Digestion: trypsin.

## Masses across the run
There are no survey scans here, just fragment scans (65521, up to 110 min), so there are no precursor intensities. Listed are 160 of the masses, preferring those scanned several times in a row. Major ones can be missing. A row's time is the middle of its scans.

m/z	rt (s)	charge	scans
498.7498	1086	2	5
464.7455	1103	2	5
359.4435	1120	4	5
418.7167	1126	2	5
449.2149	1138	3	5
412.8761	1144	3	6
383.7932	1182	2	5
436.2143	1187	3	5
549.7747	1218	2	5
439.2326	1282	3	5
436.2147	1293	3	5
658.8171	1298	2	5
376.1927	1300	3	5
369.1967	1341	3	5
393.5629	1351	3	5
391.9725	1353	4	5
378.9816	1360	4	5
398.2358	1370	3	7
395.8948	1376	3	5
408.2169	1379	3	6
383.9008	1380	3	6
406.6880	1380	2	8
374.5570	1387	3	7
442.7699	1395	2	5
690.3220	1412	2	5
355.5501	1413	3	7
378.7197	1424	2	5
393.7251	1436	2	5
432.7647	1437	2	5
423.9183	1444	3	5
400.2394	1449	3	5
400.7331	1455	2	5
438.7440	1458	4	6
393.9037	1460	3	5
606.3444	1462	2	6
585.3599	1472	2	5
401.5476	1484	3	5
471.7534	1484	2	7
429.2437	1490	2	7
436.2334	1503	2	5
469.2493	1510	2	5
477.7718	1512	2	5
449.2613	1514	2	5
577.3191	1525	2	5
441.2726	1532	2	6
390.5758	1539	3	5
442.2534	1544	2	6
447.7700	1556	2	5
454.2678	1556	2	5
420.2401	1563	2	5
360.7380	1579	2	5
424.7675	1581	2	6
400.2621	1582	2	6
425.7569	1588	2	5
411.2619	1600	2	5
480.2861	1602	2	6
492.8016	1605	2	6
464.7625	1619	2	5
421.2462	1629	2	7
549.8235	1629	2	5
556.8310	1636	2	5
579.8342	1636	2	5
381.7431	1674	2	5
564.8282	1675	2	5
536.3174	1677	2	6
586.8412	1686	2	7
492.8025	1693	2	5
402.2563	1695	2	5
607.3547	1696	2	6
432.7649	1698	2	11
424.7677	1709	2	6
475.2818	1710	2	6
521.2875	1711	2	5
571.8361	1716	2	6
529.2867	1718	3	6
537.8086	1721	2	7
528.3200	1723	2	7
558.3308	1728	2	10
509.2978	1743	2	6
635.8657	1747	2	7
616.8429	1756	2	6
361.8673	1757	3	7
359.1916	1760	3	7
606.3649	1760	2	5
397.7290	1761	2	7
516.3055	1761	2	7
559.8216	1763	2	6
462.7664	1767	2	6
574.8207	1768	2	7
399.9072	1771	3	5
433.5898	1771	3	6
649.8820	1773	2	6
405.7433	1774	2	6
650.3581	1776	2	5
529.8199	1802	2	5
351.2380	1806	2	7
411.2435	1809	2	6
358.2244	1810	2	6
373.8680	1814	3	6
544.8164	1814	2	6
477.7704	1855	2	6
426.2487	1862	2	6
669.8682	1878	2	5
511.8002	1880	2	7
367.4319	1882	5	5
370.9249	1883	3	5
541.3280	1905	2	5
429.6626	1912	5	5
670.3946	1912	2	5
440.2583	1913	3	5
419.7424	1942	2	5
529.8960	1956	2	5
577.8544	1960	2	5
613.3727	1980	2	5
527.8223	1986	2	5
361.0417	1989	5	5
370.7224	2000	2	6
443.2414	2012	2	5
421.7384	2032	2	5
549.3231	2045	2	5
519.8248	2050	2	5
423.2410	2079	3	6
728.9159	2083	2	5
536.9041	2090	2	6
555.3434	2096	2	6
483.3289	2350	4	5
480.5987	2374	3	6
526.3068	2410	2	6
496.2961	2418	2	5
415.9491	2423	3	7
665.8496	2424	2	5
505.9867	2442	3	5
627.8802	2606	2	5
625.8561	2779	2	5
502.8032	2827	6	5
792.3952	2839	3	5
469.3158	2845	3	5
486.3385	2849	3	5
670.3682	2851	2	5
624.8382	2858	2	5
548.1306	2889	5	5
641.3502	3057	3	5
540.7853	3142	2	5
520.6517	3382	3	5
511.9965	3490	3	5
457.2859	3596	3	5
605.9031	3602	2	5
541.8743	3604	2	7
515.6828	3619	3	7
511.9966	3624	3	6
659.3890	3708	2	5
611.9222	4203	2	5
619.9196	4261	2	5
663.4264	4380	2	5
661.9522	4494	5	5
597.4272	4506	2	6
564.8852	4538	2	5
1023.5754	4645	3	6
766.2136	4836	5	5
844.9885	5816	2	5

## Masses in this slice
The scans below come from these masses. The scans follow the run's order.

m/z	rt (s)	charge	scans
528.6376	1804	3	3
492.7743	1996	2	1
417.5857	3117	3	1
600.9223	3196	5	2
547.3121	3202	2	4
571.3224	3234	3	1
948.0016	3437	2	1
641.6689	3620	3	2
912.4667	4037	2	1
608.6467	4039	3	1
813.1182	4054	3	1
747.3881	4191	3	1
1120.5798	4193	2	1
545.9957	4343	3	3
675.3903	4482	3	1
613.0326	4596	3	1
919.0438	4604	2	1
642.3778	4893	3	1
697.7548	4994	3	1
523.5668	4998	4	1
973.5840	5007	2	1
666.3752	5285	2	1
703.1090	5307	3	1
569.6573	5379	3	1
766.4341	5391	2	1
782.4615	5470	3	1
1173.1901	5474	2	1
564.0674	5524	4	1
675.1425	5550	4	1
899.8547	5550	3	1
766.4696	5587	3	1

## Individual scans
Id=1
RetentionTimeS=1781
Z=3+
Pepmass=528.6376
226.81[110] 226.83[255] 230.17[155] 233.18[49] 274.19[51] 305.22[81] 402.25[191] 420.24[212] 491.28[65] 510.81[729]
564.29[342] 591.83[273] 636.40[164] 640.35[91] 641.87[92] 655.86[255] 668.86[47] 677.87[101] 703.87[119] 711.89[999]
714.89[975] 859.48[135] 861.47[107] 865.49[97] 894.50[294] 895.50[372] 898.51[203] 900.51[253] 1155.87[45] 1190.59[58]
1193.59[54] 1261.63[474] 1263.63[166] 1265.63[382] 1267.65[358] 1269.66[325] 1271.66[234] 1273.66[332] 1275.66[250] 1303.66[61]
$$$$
Suggested sequence: (+304.21)-GSDGK(+304.21)EQVR
Match confidence: probable
Identified fragments: 510.81: y6²⁺, 564.29: b3, 591.83: b6²⁺, 655.86: b7²⁺, 402.25: y3, 305.22: intact tag, 274.19: y2

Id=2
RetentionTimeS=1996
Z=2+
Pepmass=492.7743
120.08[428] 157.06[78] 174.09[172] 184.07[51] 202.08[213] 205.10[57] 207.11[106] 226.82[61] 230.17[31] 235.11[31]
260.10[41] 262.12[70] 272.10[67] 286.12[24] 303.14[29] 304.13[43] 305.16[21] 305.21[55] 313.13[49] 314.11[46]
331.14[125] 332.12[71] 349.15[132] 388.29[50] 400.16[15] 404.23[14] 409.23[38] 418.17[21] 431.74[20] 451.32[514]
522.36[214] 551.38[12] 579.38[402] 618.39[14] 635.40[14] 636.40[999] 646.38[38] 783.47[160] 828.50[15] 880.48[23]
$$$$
Suggested sequence: NSFGGAK(+304.21)
Match confidence: secure
Identified fragments: 636.40: y4, 451.32: y1, 120.08: F immonium, 579.38: y3, 522.36: y2, 202.08: b2, 174.09: a2, 783.47: y5, 349.15: b3, 331.14: b3-H2O, 207.11: internal-SF-CO, 332.12: b3-NH3, 262.12: internal-FGG, 205.10: internal-FG, 305.21: intact tag, 184.07: b2-H2O, 235.11: internal-SF, 618.39: y4-H2O

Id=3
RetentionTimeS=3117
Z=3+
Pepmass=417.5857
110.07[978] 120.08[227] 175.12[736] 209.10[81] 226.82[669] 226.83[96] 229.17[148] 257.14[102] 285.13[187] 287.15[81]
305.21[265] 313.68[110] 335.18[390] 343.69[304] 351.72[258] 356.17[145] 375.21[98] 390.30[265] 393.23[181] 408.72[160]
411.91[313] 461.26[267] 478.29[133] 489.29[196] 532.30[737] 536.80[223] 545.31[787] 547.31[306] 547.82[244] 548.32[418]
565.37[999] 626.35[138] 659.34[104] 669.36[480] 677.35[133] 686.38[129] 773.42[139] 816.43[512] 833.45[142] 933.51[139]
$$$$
Suggested sequence: (+304.21)-LFHAFRR
Match confidence: favoured
Identified fragments: 565.37: b2, 110.07: H immonium, 532.30: y4-NH3, 175.12: y1, 816.43: y6-NH3, 669.36: y5-NH3, 335.18: y5-NH3²⁺, 411.91: p-NH3³⁺, 343.69: y5²⁺, 461.26: y3-NH3, 305.21: intact tag, 390.30: a1, 351.72: b3²⁺, 120.08: F immonium, 285.13: internal-FH, 408.72: y6-NH3²⁺, 356.17: internal-FHA, 833.45: y6, 478.29: y3, 686.38: y5, 257.14: internal-FH-CO, 375.21: internal-AFR, 209.10: internal-HA

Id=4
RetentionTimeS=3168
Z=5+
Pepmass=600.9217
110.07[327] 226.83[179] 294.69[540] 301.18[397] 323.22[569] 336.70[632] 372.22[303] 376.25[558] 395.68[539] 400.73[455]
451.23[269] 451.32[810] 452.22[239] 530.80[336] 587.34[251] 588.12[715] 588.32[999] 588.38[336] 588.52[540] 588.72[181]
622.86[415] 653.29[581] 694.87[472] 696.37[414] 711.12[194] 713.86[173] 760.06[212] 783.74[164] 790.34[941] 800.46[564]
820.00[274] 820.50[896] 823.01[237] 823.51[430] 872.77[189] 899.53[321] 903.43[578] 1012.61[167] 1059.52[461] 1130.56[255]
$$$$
Suggested sequence: none found
Seems to contain ions of: (+304.21)-APQAAGVIHSDFER, charge 3, m/z 601.32; its peaks: 451.23: y3, 653.29: y5, 790.34: y6, 800.46: b6, 899.53: b7, 903.43: y7, 1012.61: b8, 1059.52: y9, 1130.56: y10

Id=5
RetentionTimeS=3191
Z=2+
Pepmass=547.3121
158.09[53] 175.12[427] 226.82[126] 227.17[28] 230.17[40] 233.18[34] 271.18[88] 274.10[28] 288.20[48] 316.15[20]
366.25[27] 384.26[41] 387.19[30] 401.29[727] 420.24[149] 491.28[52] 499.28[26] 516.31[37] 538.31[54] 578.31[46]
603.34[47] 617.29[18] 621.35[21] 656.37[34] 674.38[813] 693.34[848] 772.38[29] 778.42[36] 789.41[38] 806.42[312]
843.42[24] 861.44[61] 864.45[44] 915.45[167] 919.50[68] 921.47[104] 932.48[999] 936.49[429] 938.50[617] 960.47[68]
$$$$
Suggested sequence: (+304.21)-DASDLLR
Match confidence: secure
Identified fragments: 693.34: b4, 674.38: y6, 401.29: y3, 175.12: y1, 806.42: b5, 420.24: b1, 271.18: y2-NH3, 919.50: b6, 538.31: p-H2O²⁺, 158.09: y1-NH3, 491.28: b2, 288.20: y2, 603.34: y5, 578.31: b3, 384.26: y3-NH3, 516.31: y4, 778.42: a5, 656.37: y6-H2O, 387.19: internal-ASDL, 274.10: internal-ASD, 227.17: internal-LL, 499.28: y4-NH3, 316.15: internal-SDL

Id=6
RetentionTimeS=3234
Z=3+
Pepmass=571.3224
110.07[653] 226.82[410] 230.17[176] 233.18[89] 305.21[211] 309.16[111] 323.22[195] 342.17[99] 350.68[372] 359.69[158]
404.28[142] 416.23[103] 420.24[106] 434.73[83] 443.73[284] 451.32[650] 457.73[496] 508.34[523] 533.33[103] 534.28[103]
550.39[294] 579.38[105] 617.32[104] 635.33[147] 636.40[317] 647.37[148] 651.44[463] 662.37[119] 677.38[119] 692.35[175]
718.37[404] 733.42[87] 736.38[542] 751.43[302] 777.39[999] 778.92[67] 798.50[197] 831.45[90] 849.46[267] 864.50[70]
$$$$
Suggested sequence: (+304.21)-VEEDHFTVK(+304.21)
Match confidence: secure
Identified fragments: 777.39: b4, 110.07: H immonium, 451.32: y1, 457.73: b5²⁺, 651.44: y3, 550.39: y2, 305.21: intact tag, 798.50: y4, 404.28: b1, 662.37: b3, 533.33: b2

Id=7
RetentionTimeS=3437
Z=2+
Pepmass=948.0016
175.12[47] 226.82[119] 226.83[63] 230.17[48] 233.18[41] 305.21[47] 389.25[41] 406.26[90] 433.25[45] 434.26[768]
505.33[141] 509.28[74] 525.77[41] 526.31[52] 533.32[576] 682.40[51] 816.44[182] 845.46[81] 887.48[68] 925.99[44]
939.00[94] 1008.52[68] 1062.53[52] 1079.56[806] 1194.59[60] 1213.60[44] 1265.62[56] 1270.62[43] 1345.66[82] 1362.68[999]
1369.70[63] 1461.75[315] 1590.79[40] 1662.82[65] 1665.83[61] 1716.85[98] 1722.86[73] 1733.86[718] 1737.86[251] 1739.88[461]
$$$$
Suggested sequence: (+304.21)-EVPADAYYGVHTLR
Match confidence: secure
Identified fragments: 1362.68: y12, 1079.56: y9, 434.26: b1, 533.32: b2, 1461.75: y13, 816.44: b5, 505.33: a2, 939.00: p-H2O²⁺, 406.26: a1, 1345.66: y12-NH3, 845.46: y7, 509.28: y4-NH3, 887.48: b6, 1008.52: y8, 1369.70: b10, 1194.59: y10, 1265.62: y11, 1062.53: y9-NH3, 526.31: y4, 682.40: y6, 175.12: y1, 305.21: intact tag, 1213.60: b8, 1270.62: b9, 389.25: y3

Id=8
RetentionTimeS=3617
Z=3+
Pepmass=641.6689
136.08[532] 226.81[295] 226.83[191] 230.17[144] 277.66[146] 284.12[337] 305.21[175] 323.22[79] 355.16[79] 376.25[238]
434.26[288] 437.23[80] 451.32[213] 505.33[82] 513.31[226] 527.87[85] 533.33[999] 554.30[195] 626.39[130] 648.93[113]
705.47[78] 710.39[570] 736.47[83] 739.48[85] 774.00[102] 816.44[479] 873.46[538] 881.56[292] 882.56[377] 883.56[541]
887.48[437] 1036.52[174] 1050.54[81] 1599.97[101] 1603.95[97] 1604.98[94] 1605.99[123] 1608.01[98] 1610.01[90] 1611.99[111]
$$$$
Against scan 7, this peptide measures about 28.00 Da heavier. The peaks in common include scan 7's b1, b2, b5 and b6. Shifted by that mass: scan 7's y4 to 554.30, y6 to 710.39, y7 to 873.46, y8 to 1036.52.
Suggested sequence: (+304.21)-EVPADAYYGVHT(+27.99)LR
Match confidence: probable
Identified fragments: 533.33: b2, 710.39: y6, 873.46: y7, 136.08: Y immonium, 816.44: b5, 887.48: b6, 284.12: internal-PAD, 434.26: b1, 554.30: y4, 305.21: intact tag, 1036.52: y8, 277.66: y4²⁺, 505.33: a2, 1050.54: b7, 437.23: y7²⁺, 355.16: internal-PADA

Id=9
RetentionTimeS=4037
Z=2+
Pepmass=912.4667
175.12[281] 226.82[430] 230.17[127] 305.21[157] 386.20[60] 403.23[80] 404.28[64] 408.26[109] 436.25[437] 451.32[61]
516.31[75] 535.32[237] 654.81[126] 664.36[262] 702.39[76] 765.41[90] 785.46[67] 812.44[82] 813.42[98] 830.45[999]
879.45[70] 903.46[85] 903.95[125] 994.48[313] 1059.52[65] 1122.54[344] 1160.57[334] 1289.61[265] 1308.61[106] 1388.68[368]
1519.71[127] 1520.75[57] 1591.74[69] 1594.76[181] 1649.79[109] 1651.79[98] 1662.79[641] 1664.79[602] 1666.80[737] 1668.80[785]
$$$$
Suggested sequence: (+304.21)-MVETNDQWIVER
Match confidence: secure
Identified fragments: 830.45: y6, 436.25: b1, 1388.68: y11, 1122.54: b7, 1160.57: y9, 994.48: b6, 175.12: y1, 1289.61: y10, 664.36: b3, 535.32: b2, 305.21: intact tag, 903.95: p-NH3²⁺, 408.26: a1, 1308.61: b8, 813.42: y6-NH3, 765.41: b4, 903.46: p-H2O²⁺, 812.44: y6-H2O, 403.23: y3, 702.39: y5, 516.31: y4, 879.45: b5, 1059.52: y8, 386.20: y3-NH3

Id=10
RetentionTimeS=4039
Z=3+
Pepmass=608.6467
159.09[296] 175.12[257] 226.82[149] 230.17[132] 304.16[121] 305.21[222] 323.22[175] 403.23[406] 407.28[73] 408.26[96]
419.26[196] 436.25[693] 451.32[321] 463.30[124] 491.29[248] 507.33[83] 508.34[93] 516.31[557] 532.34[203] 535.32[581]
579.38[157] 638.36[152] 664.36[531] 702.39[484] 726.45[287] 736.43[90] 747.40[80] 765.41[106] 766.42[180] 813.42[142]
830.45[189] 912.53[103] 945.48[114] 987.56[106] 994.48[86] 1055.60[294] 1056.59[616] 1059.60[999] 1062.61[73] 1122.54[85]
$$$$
The same neutral mass as scan 9, at another charge and at about the same time. Shared peaks include scan 9's b4, b6, b7, y1, y3, y4, y5 and y6.
Suggested sequence: (+304.21)-MVETNDQWIVER
Match confidence: secure
Identified fragments: 436.25: b1, 535.32: b2, 516.31: y4, 664.36: b3, 702.39: y5, 403.23: y3, 159.09: W immonium, 175.12: y1, 305.21: intact tag, 830.45: y6, 813.42: y6-NH3, 304.16: y2, 945.48: y7, 765.41: b4, 408.26: a1, 994.48: b6, 1122.54: b7, 507.33: a2, 747.40: b4-H2O

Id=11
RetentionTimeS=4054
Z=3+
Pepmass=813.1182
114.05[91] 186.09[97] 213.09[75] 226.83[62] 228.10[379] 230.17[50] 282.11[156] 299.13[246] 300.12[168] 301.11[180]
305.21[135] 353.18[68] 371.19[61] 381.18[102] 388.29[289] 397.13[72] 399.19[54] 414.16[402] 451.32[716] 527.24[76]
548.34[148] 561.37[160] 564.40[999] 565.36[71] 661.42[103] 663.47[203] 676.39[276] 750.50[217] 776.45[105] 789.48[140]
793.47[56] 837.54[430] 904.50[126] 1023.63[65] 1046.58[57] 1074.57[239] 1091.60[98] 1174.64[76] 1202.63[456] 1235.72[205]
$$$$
Suggested sequence: (+42.01)-ANADLDK(+304.21)QPDSVSSVLK(+304.21)
Match confidence: secure
Identified fragments: 564.40: y2, 451.32: y1, 1202.63: b8, 837.54: y5, 414.16: b4, 228.10: b2, 676.39: internal-DK(+304.21)Q, 299.13: b3, 1074.57: b7, 750.50: y4, 1235.72: y9, 663.47: y3, 301.11: internal-NAD, 300.12: internal-PDS, 561.37: internal-K(+304.21)Q, 282.11: b3-NH3, 548.34: internal-DK(+304.21), 789.48: internal-LDK(+304.21)Q, 305.21: intact tag, 776.45: internal-DLDK(+304.21), 661.42: internal-LDK(+304.21), 186.09: internal-NA, 114.05: b1, 1174.64: a8, 527.24: b5, 213.09: internal-PD, 397.13: b4-NH3, 1023.63: y7, 1046.58: a7, 399.19: internal-PDSV

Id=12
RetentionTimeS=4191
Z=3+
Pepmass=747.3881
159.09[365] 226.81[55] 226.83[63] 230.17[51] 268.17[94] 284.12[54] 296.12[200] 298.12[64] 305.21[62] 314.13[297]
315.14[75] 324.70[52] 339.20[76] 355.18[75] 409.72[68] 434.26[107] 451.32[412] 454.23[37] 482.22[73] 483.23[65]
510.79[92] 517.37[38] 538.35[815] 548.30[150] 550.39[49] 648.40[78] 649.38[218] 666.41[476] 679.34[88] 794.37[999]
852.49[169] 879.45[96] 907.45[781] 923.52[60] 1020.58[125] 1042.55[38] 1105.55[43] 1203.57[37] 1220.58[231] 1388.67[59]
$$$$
Suggested sequence: (+304.21)-ENMDLPTDPAWQSK(+304.21)
Match confidence: secure
Identified fragments: 794.37: b4, 538.35: y2, 907.45: b5, 666.41: y3, 451.32: y1, 159.09: W immonium, 314.13: internal-PTD, 1220.58: b8, 649.38: y3-NH3, 296.12: internal-PTD-H2O, 852.49: y4, 548.30: b2, 1020.58: y6, 434.26: b1, 879.45: a5, 510.79: y6²⁺, 679.34: b3, 648.40: y3-H2O, 315.14: internal-WQ, 355.18: internal-PAW, 482.22: internal-PTDPA, 483.23: internal-PAWQ, 305.21: intact tag, 923.52: y5, 1388.67: b10, 284.12: internal-DPA, 324.70: y3-H2O²⁺, 1105.55: b7

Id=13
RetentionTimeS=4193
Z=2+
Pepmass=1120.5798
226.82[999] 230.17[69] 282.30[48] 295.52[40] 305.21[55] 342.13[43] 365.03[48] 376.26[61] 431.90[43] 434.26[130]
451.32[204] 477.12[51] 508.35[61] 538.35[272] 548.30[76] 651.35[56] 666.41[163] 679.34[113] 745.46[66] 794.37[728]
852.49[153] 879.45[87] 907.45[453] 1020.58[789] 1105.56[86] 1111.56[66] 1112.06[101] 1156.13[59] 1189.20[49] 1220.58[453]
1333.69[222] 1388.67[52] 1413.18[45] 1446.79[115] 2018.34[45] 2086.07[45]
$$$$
Same neutral mass as scan 12, at another charge and at about the same time. Shared peaks include scan 12's b7, b8, b10, y1, y2, y3, y4 and y6.
Suggested sequence: (+304.21)-ENMDLPTDPAWQSK(+304.21)
Match confidence: secure
Identified fragments: 1020.58: y6, 794.37: b4, 907.45: b5, 1220.58: b8, 538.35: y2, 1333.69: y9, 451.32: y1, 666.41: y3, 852.49: y4, 434.26: b1, 1446.79: y10, 679.34: b3, 1112.06: p-NH3²⁺, 879.45: a5, 1105.56: b7, 548.30: b2, 1111.56: p-H2O²⁺, 651.35: a3, 305.21: intact tag, 1388.67: b10

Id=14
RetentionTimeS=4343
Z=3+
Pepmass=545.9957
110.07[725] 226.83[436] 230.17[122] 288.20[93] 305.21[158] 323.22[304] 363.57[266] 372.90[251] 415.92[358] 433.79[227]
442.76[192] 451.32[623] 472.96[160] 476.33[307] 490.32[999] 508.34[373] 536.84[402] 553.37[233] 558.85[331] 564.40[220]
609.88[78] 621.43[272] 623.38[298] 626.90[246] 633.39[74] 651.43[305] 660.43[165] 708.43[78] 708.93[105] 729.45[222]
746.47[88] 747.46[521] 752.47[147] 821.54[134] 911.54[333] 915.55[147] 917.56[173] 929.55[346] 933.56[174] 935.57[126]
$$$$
Suggested sequence: (+304.21)-ELLSHMIGK(+304.21)
Match confidence: secure
Identified fragments: 110.07: H immonium, 451.32: y1, 747.46: b4, 508.34: y2, 621.43: y3, 729.45: b4-H2O, 442.76: b5²⁺, 660.43: b3, 305.21: intact tag, 752.47: y4

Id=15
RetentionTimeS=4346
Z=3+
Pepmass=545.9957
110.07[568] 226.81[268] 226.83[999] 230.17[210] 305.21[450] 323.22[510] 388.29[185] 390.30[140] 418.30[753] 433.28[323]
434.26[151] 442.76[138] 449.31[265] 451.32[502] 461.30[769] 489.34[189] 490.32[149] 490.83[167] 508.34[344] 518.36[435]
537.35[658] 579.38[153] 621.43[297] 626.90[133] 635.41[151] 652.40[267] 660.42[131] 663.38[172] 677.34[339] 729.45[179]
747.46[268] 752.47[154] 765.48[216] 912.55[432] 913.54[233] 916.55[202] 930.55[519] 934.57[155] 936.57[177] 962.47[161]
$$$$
Same precursor as scan 14 and at about the same time. Recurring here: that scan's b3, b4, b5²⁺, y1, y2, y3 and y4.
Suggested sequence: (+304.21)-ELLSHMIGK(+304.21)
Match confidence: secure
Identified fragments: 110.07: H immonium, 451.32: y1, 305.21: intact tag, 508.34: y2, 621.43: y3, 747.46: b4, 729.45: b4-H2O, 752.47: y4, 434.26: b1, 442.76: b5²⁺, 660.42: b3

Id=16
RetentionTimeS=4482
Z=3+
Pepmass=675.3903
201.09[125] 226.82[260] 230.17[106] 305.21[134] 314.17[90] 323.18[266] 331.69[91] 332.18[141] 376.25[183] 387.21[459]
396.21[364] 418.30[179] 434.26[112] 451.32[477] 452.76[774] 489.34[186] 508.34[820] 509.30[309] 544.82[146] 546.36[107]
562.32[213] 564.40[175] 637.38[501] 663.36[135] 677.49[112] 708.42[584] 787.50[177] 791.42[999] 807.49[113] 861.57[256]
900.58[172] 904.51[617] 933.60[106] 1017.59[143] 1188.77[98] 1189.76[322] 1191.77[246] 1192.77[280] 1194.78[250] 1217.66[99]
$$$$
Suggested sequence: (+304.21)-EQTQILAEVAEGK(+304.21)
Match confidence: secure
Identified fragments: 791.42: b4, 508.34: y2, 904.51: b5, 708.42: y4, 637.38: y3, 451.32: y1, 562.32: b2, 1017.59: b6, 663.36: b3, 305.21: intact tag, 201.09: internal-AE, 807.49: y5, 434.26: b1, 1217.66: b8, 314.17: internal-LAE

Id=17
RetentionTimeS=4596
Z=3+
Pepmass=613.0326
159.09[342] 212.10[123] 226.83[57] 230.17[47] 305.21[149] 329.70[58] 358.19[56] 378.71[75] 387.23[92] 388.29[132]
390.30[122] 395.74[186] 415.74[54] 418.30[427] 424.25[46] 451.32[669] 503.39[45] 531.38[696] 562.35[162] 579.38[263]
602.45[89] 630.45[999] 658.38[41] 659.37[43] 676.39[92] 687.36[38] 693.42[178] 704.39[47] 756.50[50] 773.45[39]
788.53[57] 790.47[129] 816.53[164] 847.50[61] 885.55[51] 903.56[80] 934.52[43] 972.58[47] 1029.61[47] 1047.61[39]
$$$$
Suggested sequence: (+304.21)-ILVWSSGPNQK(+304.21)
Match confidence: secure
Identified fragments: 630.45: b3, 531.38: b2, 451.32: y1, 418.30: b1, 159.09: W immonium, 579.38: y2, 395.74: y4²⁺, 693.42: y3, 816.53: b4, 562.35: y2-NH3, 305.21: intact tag, 790.47: y4, 212.10: internal-PN, 390.30: a1, 676.39: y3-NH3, 387.23: y4-NH3²⁺, 602.45: a3, 903.56: b5, 847.50: y5, 788.53: a4, 415.74: y5-NH3²⁺, 885.55: b5-H2O, 972.58: b6-H2O, 1029.61: b7-H2O, 424.25: y5²⁺, 503.39: a2, 934.52: y6, 773.45: y4-NH3, 1047.61: b7

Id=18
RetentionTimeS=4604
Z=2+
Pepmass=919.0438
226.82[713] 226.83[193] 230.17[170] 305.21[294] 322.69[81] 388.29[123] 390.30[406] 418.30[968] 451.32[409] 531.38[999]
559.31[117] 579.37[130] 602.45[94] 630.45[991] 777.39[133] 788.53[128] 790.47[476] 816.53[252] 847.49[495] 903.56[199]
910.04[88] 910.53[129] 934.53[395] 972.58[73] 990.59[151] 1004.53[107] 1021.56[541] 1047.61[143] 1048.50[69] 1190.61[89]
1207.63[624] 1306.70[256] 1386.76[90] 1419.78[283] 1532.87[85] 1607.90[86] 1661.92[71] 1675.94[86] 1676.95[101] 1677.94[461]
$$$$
Same neutral mass as scan 17, at another charge and at about the same time. Recurring here: scan 17's b4, b5, b7, y1, y2, y4, y5 and y6.
Suggested sequence: (+304.21)-ILVWSSGPNQK(+304.21)
Match confidence: secure
Identified fragments: 531.38: b2, 630.45: b3, 418.30: b1, 1207.63: y8, 1021.56: y7, 847.49: y5, 790.47: y4, 451.32: y1, 390.30: a1, 934.53: y6, 305.21: intact tag, 1419.78: y10, 1306.70: y9, 816.53: b4, 903.56: b5, 990.59: b6, 1047.61: b7, 579.37: y2, 910.53: p-NH3²⁺, 788.53: a4, 1004.53: y7-NH3, 602.45: a3, 1386.76: b10, 1190.61: y8-NH3, 910.04: p-H2O²⁺, 972.58: b6-H2O

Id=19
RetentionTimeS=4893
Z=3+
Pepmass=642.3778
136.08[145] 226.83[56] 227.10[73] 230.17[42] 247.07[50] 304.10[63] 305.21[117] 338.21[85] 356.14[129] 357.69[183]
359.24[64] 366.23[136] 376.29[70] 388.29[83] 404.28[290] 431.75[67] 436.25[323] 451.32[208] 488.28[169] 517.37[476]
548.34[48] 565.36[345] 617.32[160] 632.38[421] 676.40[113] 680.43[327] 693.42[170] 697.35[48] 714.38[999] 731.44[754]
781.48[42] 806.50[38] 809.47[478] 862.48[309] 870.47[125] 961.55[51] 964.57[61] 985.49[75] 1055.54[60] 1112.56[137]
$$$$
Suggested sequence: (+304.21)-MPVVMVTGLQNK(+304.21)
Match confidence: secure
Identified fragments: 731.44: b4, 632.38: b3, 565.36: y2, 436.25: b1, 862.48: b5, 451.32: y1, 693.42: y3, 305.21: intact tag, 676.40: y3-NH3, 964.57: y6, 961.55: b6, 548.34: y2-NH3, 806.50: y4
Probably mixed in: (+304.21)-VLYEMDGVPEELAR, charge 3, m/z 642.34; its peaks: 359.24: y3, 488.28: y4, 517.37: b2, 617.32: y5, 680.43: b3, 714.38: y6, 809.47: b4, 870.47: y8, 985.49: y9, 1055.54: b6, 1112.56: b7

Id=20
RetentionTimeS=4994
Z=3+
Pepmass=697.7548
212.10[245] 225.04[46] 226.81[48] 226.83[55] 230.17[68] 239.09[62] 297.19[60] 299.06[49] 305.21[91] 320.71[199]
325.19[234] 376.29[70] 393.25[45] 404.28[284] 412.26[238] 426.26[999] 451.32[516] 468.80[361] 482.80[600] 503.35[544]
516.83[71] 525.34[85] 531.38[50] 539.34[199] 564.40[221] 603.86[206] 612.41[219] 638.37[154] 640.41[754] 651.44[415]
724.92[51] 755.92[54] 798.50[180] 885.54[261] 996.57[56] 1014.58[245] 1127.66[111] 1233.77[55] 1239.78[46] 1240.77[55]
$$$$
Suggested sequence: (+304.21)-VVHPNLLESFSLK(+304.21)
Match confidence: secure
Identified fragments: 426.26: b5²⁺, 640.41: b3, 482.80: b6²⁺, 503.35: b2, 451.32: y1, 651.44: y3, 404.28: b1, 885.54: y5, 212.10: internal-PN, 1014.58: y6, 325.19: internal-PNL, 564.40: y2, 612.41: a3, 603.86: b8²⁺, 539.34: b7²⁺, 320.71: b3²⁺, 798.50: y4, 638.37: b9-H2O²⁺, 1127.66: y7, 305.21: intact tag, 376.29: a1, 996.57: y6-H2O, 755.92: b11-NH3²⁺

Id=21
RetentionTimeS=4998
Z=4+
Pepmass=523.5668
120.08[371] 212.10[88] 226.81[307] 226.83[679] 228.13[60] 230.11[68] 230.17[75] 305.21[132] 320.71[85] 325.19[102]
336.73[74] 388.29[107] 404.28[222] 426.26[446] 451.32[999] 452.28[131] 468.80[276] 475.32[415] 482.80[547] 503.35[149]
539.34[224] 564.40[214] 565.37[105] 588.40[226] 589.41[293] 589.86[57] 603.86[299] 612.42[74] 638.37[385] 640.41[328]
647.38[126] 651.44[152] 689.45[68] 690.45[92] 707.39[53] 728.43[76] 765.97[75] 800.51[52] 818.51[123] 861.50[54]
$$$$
Same neutral mass as scan 20, at another charge and at about the same time. Shared peaks include that scan's b3²⁺, b5²⁺, b6²⁺, b7²⁺, b8²⁺, y1, y2 and y3.
Suggested sequence: (+304.21)-VVHPNLLESFSLK(+304.21)
Match confidence: secure
Identified fragments: 451.32: y1, 482.80: b6²⁺, 426.26: b5²⁺, 638.37: b9-H2O²⁺, 120.08: F immonium, 640.41: b3, 603.86: b8²⁺, 539.34: b7²⁺, 404.28: b1, 564.40: y2, 651.44: y3, 503.35: b2, 305.21: intact tag, 647.38: b9²⁺, 325.19: internal-PNL, 212.10: internal-PN, 320.71: b3²⁺, 612.42: a3, 228.13: internal-NL

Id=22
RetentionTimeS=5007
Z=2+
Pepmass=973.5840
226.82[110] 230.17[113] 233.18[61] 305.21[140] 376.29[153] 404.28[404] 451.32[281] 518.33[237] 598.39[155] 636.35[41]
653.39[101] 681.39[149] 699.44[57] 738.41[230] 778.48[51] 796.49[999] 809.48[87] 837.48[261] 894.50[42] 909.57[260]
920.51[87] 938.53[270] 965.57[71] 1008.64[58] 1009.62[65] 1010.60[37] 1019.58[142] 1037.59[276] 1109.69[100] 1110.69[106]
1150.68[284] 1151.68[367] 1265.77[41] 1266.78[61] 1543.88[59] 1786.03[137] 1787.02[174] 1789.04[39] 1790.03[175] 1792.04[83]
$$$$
Suggested sequence: (+304.21)-VNYGVTVLPTFK(+304.21)
Match confidence: secure
Identified fragments: 796.49: y4, 404.28: b1, 1151.68: b8 13C, 1150.68: b8, 451.32: y1, 1037.59: b7, 938.53: b6, 837.48: b5, 909.57: y5, 518.33: b2, 738.41: b4, 598.39: y2, 376.29: a1, 681.39: b3, 1019.58: b7-H2O, 305.21: intact tag, 1110.69: y7 13C, 653.39: a3, 1109.69: y7, 809.48: a5, 920.51: b6-H2O, 1266.78: y9 13C, 1008.64: y6, 699.44: y3, 778.48: y4-H2O, 1265.77: y9

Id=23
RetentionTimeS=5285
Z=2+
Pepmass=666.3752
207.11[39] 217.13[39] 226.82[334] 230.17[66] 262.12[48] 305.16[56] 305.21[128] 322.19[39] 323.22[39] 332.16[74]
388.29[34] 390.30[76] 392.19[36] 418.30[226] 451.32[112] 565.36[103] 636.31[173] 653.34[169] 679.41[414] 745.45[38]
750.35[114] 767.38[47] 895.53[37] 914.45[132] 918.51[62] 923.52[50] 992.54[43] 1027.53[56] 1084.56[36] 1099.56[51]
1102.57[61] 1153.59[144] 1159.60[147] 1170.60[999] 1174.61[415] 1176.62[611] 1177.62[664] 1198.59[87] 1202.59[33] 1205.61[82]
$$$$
Suggested sequence: (+304.21)-LFNPFSFR
Match confidence: secure
Identified fragments: 679.41: b3, 418.30: b1, 636.31: y5-NH3, 653.34: y5, 914.45: y7, 305.21: intact tag, 750.35: y6-NH3, 565.36: b2, 390.30: a1, 332.16: internal-PFS, 305.16: y2-NH3, 923.52: b5, 767.38: y6, 992.54: b6-H2O, 322.19: y2, 895.53: a5, 392.19: y3-NH3

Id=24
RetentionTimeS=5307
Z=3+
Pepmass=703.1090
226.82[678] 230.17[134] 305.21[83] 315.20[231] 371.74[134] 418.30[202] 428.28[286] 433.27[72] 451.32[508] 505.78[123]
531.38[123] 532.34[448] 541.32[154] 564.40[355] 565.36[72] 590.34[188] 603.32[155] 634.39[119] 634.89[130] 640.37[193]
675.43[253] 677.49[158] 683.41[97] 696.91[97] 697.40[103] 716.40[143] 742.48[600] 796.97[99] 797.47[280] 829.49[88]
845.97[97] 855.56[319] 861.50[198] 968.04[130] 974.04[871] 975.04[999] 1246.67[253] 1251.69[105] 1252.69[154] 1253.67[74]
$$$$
Suggested sequence: (+304.21)-GAVPIILAGNGYLLK(+304.21)
Match confidence: secure
Identified fragments: 742.48: b5, 451.32: y1, 532.34: b3, 564.40: y2, 855.56: b6, 677.49: y3, 305.21: intact tag, 433.27: b2

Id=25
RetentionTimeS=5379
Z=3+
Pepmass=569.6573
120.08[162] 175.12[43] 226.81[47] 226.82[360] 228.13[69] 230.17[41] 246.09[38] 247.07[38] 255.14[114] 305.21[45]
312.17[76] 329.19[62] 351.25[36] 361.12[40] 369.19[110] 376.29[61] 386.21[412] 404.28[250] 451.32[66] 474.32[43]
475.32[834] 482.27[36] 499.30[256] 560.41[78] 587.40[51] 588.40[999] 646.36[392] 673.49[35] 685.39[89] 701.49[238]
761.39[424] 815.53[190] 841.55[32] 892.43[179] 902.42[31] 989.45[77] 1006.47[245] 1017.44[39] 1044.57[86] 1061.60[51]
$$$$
Suggested sequence: (+304.21)-VALLNMDFLGGPR
Match confidence: secure
Identified fragments: 588.40: b3, 475.32: b2, 761.39: y7, 386.21: y4, 646.36: y6, 499.30: y5, 404.28: b1, 1006.47: y9, 701.49: b4, 815.53: b5, 892.43: y8, 120.08: F immonium, 255.14: y2-NH3, 369.19: y4-NH3, 1044.57: b7-NH3, 560.41: a3, 989.45: y9-NH3, 312.17: y3-NH3, 228.13: internal-LN, 329.19: y3, 376.29: a1, 1061.60: b7, 305.21: intact tag, 175.12: y1, 361.12: internal-NMD, 247.07: internal-MD, 246.09: internal-NM, 482.27: y5-NH3, 673.49: a4

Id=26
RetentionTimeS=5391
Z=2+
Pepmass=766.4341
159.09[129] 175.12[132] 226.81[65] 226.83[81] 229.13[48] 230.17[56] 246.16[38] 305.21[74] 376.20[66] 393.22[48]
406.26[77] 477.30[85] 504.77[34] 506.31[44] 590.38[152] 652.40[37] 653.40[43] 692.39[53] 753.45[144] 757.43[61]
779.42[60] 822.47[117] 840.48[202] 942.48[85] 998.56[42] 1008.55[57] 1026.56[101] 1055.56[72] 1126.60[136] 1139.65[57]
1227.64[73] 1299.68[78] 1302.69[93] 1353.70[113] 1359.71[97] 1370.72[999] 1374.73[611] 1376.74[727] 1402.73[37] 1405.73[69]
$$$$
Suggested sequence: (+304.21)-TALYSWLFAR
Match confidence: secure
Identified fragments: 840.48: b5, 590.38: b3, 753.45: b4, 1126.60: y9, 175.12: y1, 159.09: W immonium, 822.47: b5-H2O, 1026.56: b6, 477.30: b2, 942.48: y7, 406.26: b1, 305.21: intact tag, 1055.56: y8, 376.20: y3-NH3, 757.43: p-H2O²⁺, 779.42: y6, 1008.55: b6-H2O, 1139.65: b7, 692.39: y5, 229.13: y2-NH3, 393.22: y3, 506.31: y4, 998.56: a6, 246.16: y2

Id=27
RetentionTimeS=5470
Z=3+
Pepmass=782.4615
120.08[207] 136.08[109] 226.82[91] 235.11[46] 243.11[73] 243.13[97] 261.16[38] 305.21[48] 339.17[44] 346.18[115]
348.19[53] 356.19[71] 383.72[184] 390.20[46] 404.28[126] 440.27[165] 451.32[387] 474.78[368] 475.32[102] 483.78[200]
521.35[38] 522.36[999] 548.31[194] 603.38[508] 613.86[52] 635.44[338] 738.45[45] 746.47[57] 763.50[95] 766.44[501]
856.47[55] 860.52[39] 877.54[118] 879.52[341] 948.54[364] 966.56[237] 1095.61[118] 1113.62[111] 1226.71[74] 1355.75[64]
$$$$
Suggested sequence: (+304.21)-VAQYISFLELNQIAK(+304.21)
Match confidence: secure
Identified fragments: 522.36: y2, 603.38: b3, 766.44: b4, 451.32: y1, 948.54: b6-H2O, 879.52: b5, 635.44: y3, 966.56: b6, 120.08: F immonium, 404.28: b1, 1095.61: b7-H2O, 877.54: y5, 1113.62: b7, 136.08: Y immonium, 475.32: b2, 243.13: internal-LE, 763.50: y4, 1226.71: b8, 243.11: internal-NQ, 356.19: internal-LNQ, 1355.75: b9, 746.47: y4-NH3, 348.19: internal-ISF, 305.21: intact tag, 235.11: internal-SF, 390.20: internal-FLE, 738.45: a4, 860.52: y5-NH3, 261.16: internal-FL

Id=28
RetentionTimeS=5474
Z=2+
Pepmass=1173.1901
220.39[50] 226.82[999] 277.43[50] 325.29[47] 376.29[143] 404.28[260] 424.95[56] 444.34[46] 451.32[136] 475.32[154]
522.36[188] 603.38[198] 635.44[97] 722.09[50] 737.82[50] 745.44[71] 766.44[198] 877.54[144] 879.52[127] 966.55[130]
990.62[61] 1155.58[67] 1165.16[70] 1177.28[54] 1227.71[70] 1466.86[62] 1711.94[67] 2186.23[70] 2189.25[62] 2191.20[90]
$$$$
Same neutral mass as scan 27, at another charge and at about the same time. Recurring here: scan 27's b3, b4, b5, b6, y1, y2, y3 and y5.
Suggested sequence: (+304.21)-VAQYISFLELNQIAK(+304.21)
Match confidence: secure
Identified fragments: 404.28: b1, 603.38: b3, 766.44: b4, 522.36: y2, 475.32: b2, 877.54: y5, 376.29: a1, 451.32: y1, 966.55: b6, 879.52: b5, 635.44: y3, 1466.86: y10, 990.62: y6

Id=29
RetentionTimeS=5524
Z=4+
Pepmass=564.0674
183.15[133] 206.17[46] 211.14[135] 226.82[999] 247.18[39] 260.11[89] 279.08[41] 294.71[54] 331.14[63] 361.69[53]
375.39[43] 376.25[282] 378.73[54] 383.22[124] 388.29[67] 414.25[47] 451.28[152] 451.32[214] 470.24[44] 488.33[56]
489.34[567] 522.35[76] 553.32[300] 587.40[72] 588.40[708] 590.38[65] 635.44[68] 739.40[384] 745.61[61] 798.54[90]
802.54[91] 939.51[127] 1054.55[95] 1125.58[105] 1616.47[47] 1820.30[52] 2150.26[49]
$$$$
Suggested sequence: (+304.21)-AIVPLMQAADSIWGIHAR
Match confidence: secure
Identified fragments: 588.40: b3, 489.34: b2, 739.40: y6, 553.32: y5, 376.25: b1, 211.14: internal-PL, 183.15: internal-PL-CO, 939.51: y8, 383.22: y3, 1125.58: y10, 1054.55: y9, 798.54: b5, 260.11: internal-MQ, 331.14: internal-MQA, 361.69: y6-NH3²⁺, 470.24: internal-PLMQ

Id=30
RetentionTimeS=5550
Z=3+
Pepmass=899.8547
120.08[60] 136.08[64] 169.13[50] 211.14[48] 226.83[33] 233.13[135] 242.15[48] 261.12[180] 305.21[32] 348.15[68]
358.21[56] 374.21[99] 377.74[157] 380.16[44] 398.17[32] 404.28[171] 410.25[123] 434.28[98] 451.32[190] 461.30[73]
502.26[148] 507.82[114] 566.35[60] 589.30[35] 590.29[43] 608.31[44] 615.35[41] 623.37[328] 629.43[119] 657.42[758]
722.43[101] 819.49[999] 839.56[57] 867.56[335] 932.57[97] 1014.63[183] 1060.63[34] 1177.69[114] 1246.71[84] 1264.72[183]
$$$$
Suggested sequence: (+304.21)-VGPVPIFYSPYLQLPVGDK(+304.21)
Match confidence: secure
Identified fragments: 819.49: y5, 657.42: b4, 867.56: b6, 623.37: y3, 451.32: y1, 1014.63: b7, 1264.72: b9, 261.12: internal-PY, 404.28: b1, 502.26: internal-PYLQ, 233.13: internal-PY-CO, 410.25: y5²⁺, 629.43: a4, 1177.69: b8, 722.43: y4, 374.21: internal-PYL, 932.57: y6, 1246.71: b9-H2O, 461.30: b2, 348.15: internal-YSP, 136.08: Y immonium, 120.08: F immonium, 566.35: y2, 839.56: a6, 358.21: internal-PIF, 242.15: internal-LQ, 211.14: internal-PI, 608.31: internal-PIFYS, 380.16: internal-FYS-H2O, 615.35: internal-PYLQL, 1060.63: y7, 305.21: intact tag, 398.17: internal-FYS

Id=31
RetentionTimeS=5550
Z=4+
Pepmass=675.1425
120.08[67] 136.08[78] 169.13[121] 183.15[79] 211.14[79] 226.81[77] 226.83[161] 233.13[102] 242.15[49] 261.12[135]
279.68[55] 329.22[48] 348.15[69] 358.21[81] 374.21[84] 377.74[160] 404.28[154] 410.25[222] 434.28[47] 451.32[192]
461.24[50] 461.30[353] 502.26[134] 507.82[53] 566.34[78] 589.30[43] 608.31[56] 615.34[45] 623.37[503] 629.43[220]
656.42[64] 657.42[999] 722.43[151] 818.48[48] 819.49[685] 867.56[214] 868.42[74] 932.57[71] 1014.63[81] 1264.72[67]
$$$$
The same neutral mass as scan 30, in a different charge state and at about the same time. Recurring here: scan 30's b9, y1, y2, y3, y4, y5, y5²⁺ and y6.
Suggested sequence: (+304.21)-VGPVPIFYSPYLQLPVGDK(+304.21)
Match confidence: secure
Identified fragments: 657.42: b4, 819.49: y5, 623.37: y3, 461.30: b2, 410.25: y5²⁺, 629.43: a4, 867.56: b6, 451.32: y1, 404.28: b1, 722.43: y4, 261.12: internal-PY, 502.26: internal-PYLQ, 233.13: internal-PY-CO, 374.21: internal-PYL, 358.21: internal-PIF, 1014.63: b7, 183.15: internal-PI-CO, 211.14: internal-PI, 136.08: Y immonium, 566.34: y2, 932.57: y6, 348.15: internal-YSP, 120.08: F immonium, 1264.72: b9, 608.31: internal-PIFYS, 461.24: internal-SPYL, 242.15: internal-LQ, 615.34: internal-PYLQL

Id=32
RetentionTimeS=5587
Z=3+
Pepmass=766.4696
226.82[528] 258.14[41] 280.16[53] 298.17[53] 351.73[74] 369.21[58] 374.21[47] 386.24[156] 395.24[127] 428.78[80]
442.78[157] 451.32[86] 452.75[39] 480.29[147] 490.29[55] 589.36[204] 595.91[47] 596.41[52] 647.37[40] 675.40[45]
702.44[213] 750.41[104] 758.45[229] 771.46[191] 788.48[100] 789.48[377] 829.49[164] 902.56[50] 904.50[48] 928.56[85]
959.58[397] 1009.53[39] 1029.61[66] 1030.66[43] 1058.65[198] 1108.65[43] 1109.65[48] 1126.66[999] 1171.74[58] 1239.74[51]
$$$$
Suggested sequence: (+304.21)-QGVLSIGVIPTVAPYLLPR
Match confidence: secure
Identified fragments: 1126.66: y10, 959.58: b7, 789.48: b5, 758.45: y6, 702.44: b4, 589.36: b3, 1058.65: b8, 771.46: b5-H2O, 829.49: y7, 928.56: y8, 1029.61: y9, 1171.74: b9, 369.21: internal-PTVA, 490.29: b2, 298.17: internal-PTV, 280.16: internal-PTV-H2O, 1239.74: y11, 902.56: b6, 1109.65: y10-H2O 13C, 374.21: internal-PYL, 1030.66: a8, 1108.65: y10-H2O, 258.14: internal-SIG

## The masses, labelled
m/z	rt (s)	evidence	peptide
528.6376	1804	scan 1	(+304.21)-GSDGK(+304.21)EQVR
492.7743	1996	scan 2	NSFGGAK(+304.21)
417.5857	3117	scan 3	(+304.21)-LFHAFRR (uncertain)
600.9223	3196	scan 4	unlabelled
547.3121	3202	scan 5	(+304.21)-DASDLLR
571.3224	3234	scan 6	(+304.21)-VEEDHFTVK(+304.21)
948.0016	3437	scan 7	(+304.21)-EVPADAYYGVHTLR
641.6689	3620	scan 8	(+304.21)-EVPADAYYGVHT(+27.99)LR
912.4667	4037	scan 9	(+304.21)-MVETNDQWIVER
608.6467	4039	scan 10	(+304.21)-MVETNDQWIVER
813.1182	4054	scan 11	(+42.01)-ANADLDK(+304.21)QPDSVSSVLK(+304.21)
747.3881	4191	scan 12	(+304.21)-ENMDLPTDPAWQSK(+304.21)
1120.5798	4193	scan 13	(+304.21)-ENMDLPTDPAWQSK(+304.21)
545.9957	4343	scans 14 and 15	(+304.21)-ELLSHMIGK(+304.21)
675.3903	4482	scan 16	(+304.21)-EQTQILAEVAEGK(+304.21)
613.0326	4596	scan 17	(+304.21)-ILVWSSGPNQK(+304.21)
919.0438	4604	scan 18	(+304.21)-ILVWSSGPNQK(+304.21)
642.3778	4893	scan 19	(+304.21)-MPVVMVTGLQNK(+304.21)
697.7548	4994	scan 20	(+304.21)-VVHPNLLESFSLK(+304.21)
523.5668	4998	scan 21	(+304.21)-VVHPNLLESFSLK(+304.21)
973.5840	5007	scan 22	(+304.21)-VNYGVTVLPTFK(+304.21)
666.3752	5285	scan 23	(+304.21)-LFNPFSFR
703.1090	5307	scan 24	(+304.21)-GAVPIILAGNGYLLK(+304.21)
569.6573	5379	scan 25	(+304.21)-VALLNMDFLGGPR
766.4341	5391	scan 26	(+304.21)-TALYSWLFAR
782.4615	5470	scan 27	(+304.21)-VAQYISFLELNQIAK(+304.21)
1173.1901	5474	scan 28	(+304.21)-VAQYISFLELNQIAK(+304.21)
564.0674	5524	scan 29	(+304.21)-AIVPLMQAADSIWGIHAR
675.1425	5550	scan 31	(+304.21)-VGPVPIFYSPYLQLPVGDK(+304.21)
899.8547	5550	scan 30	(+304.21)-VGPVPIFYSPYLQLPVGDK(+304.21)
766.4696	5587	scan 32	(+304.21)-QGVLSIGVIPTVAPYLLPR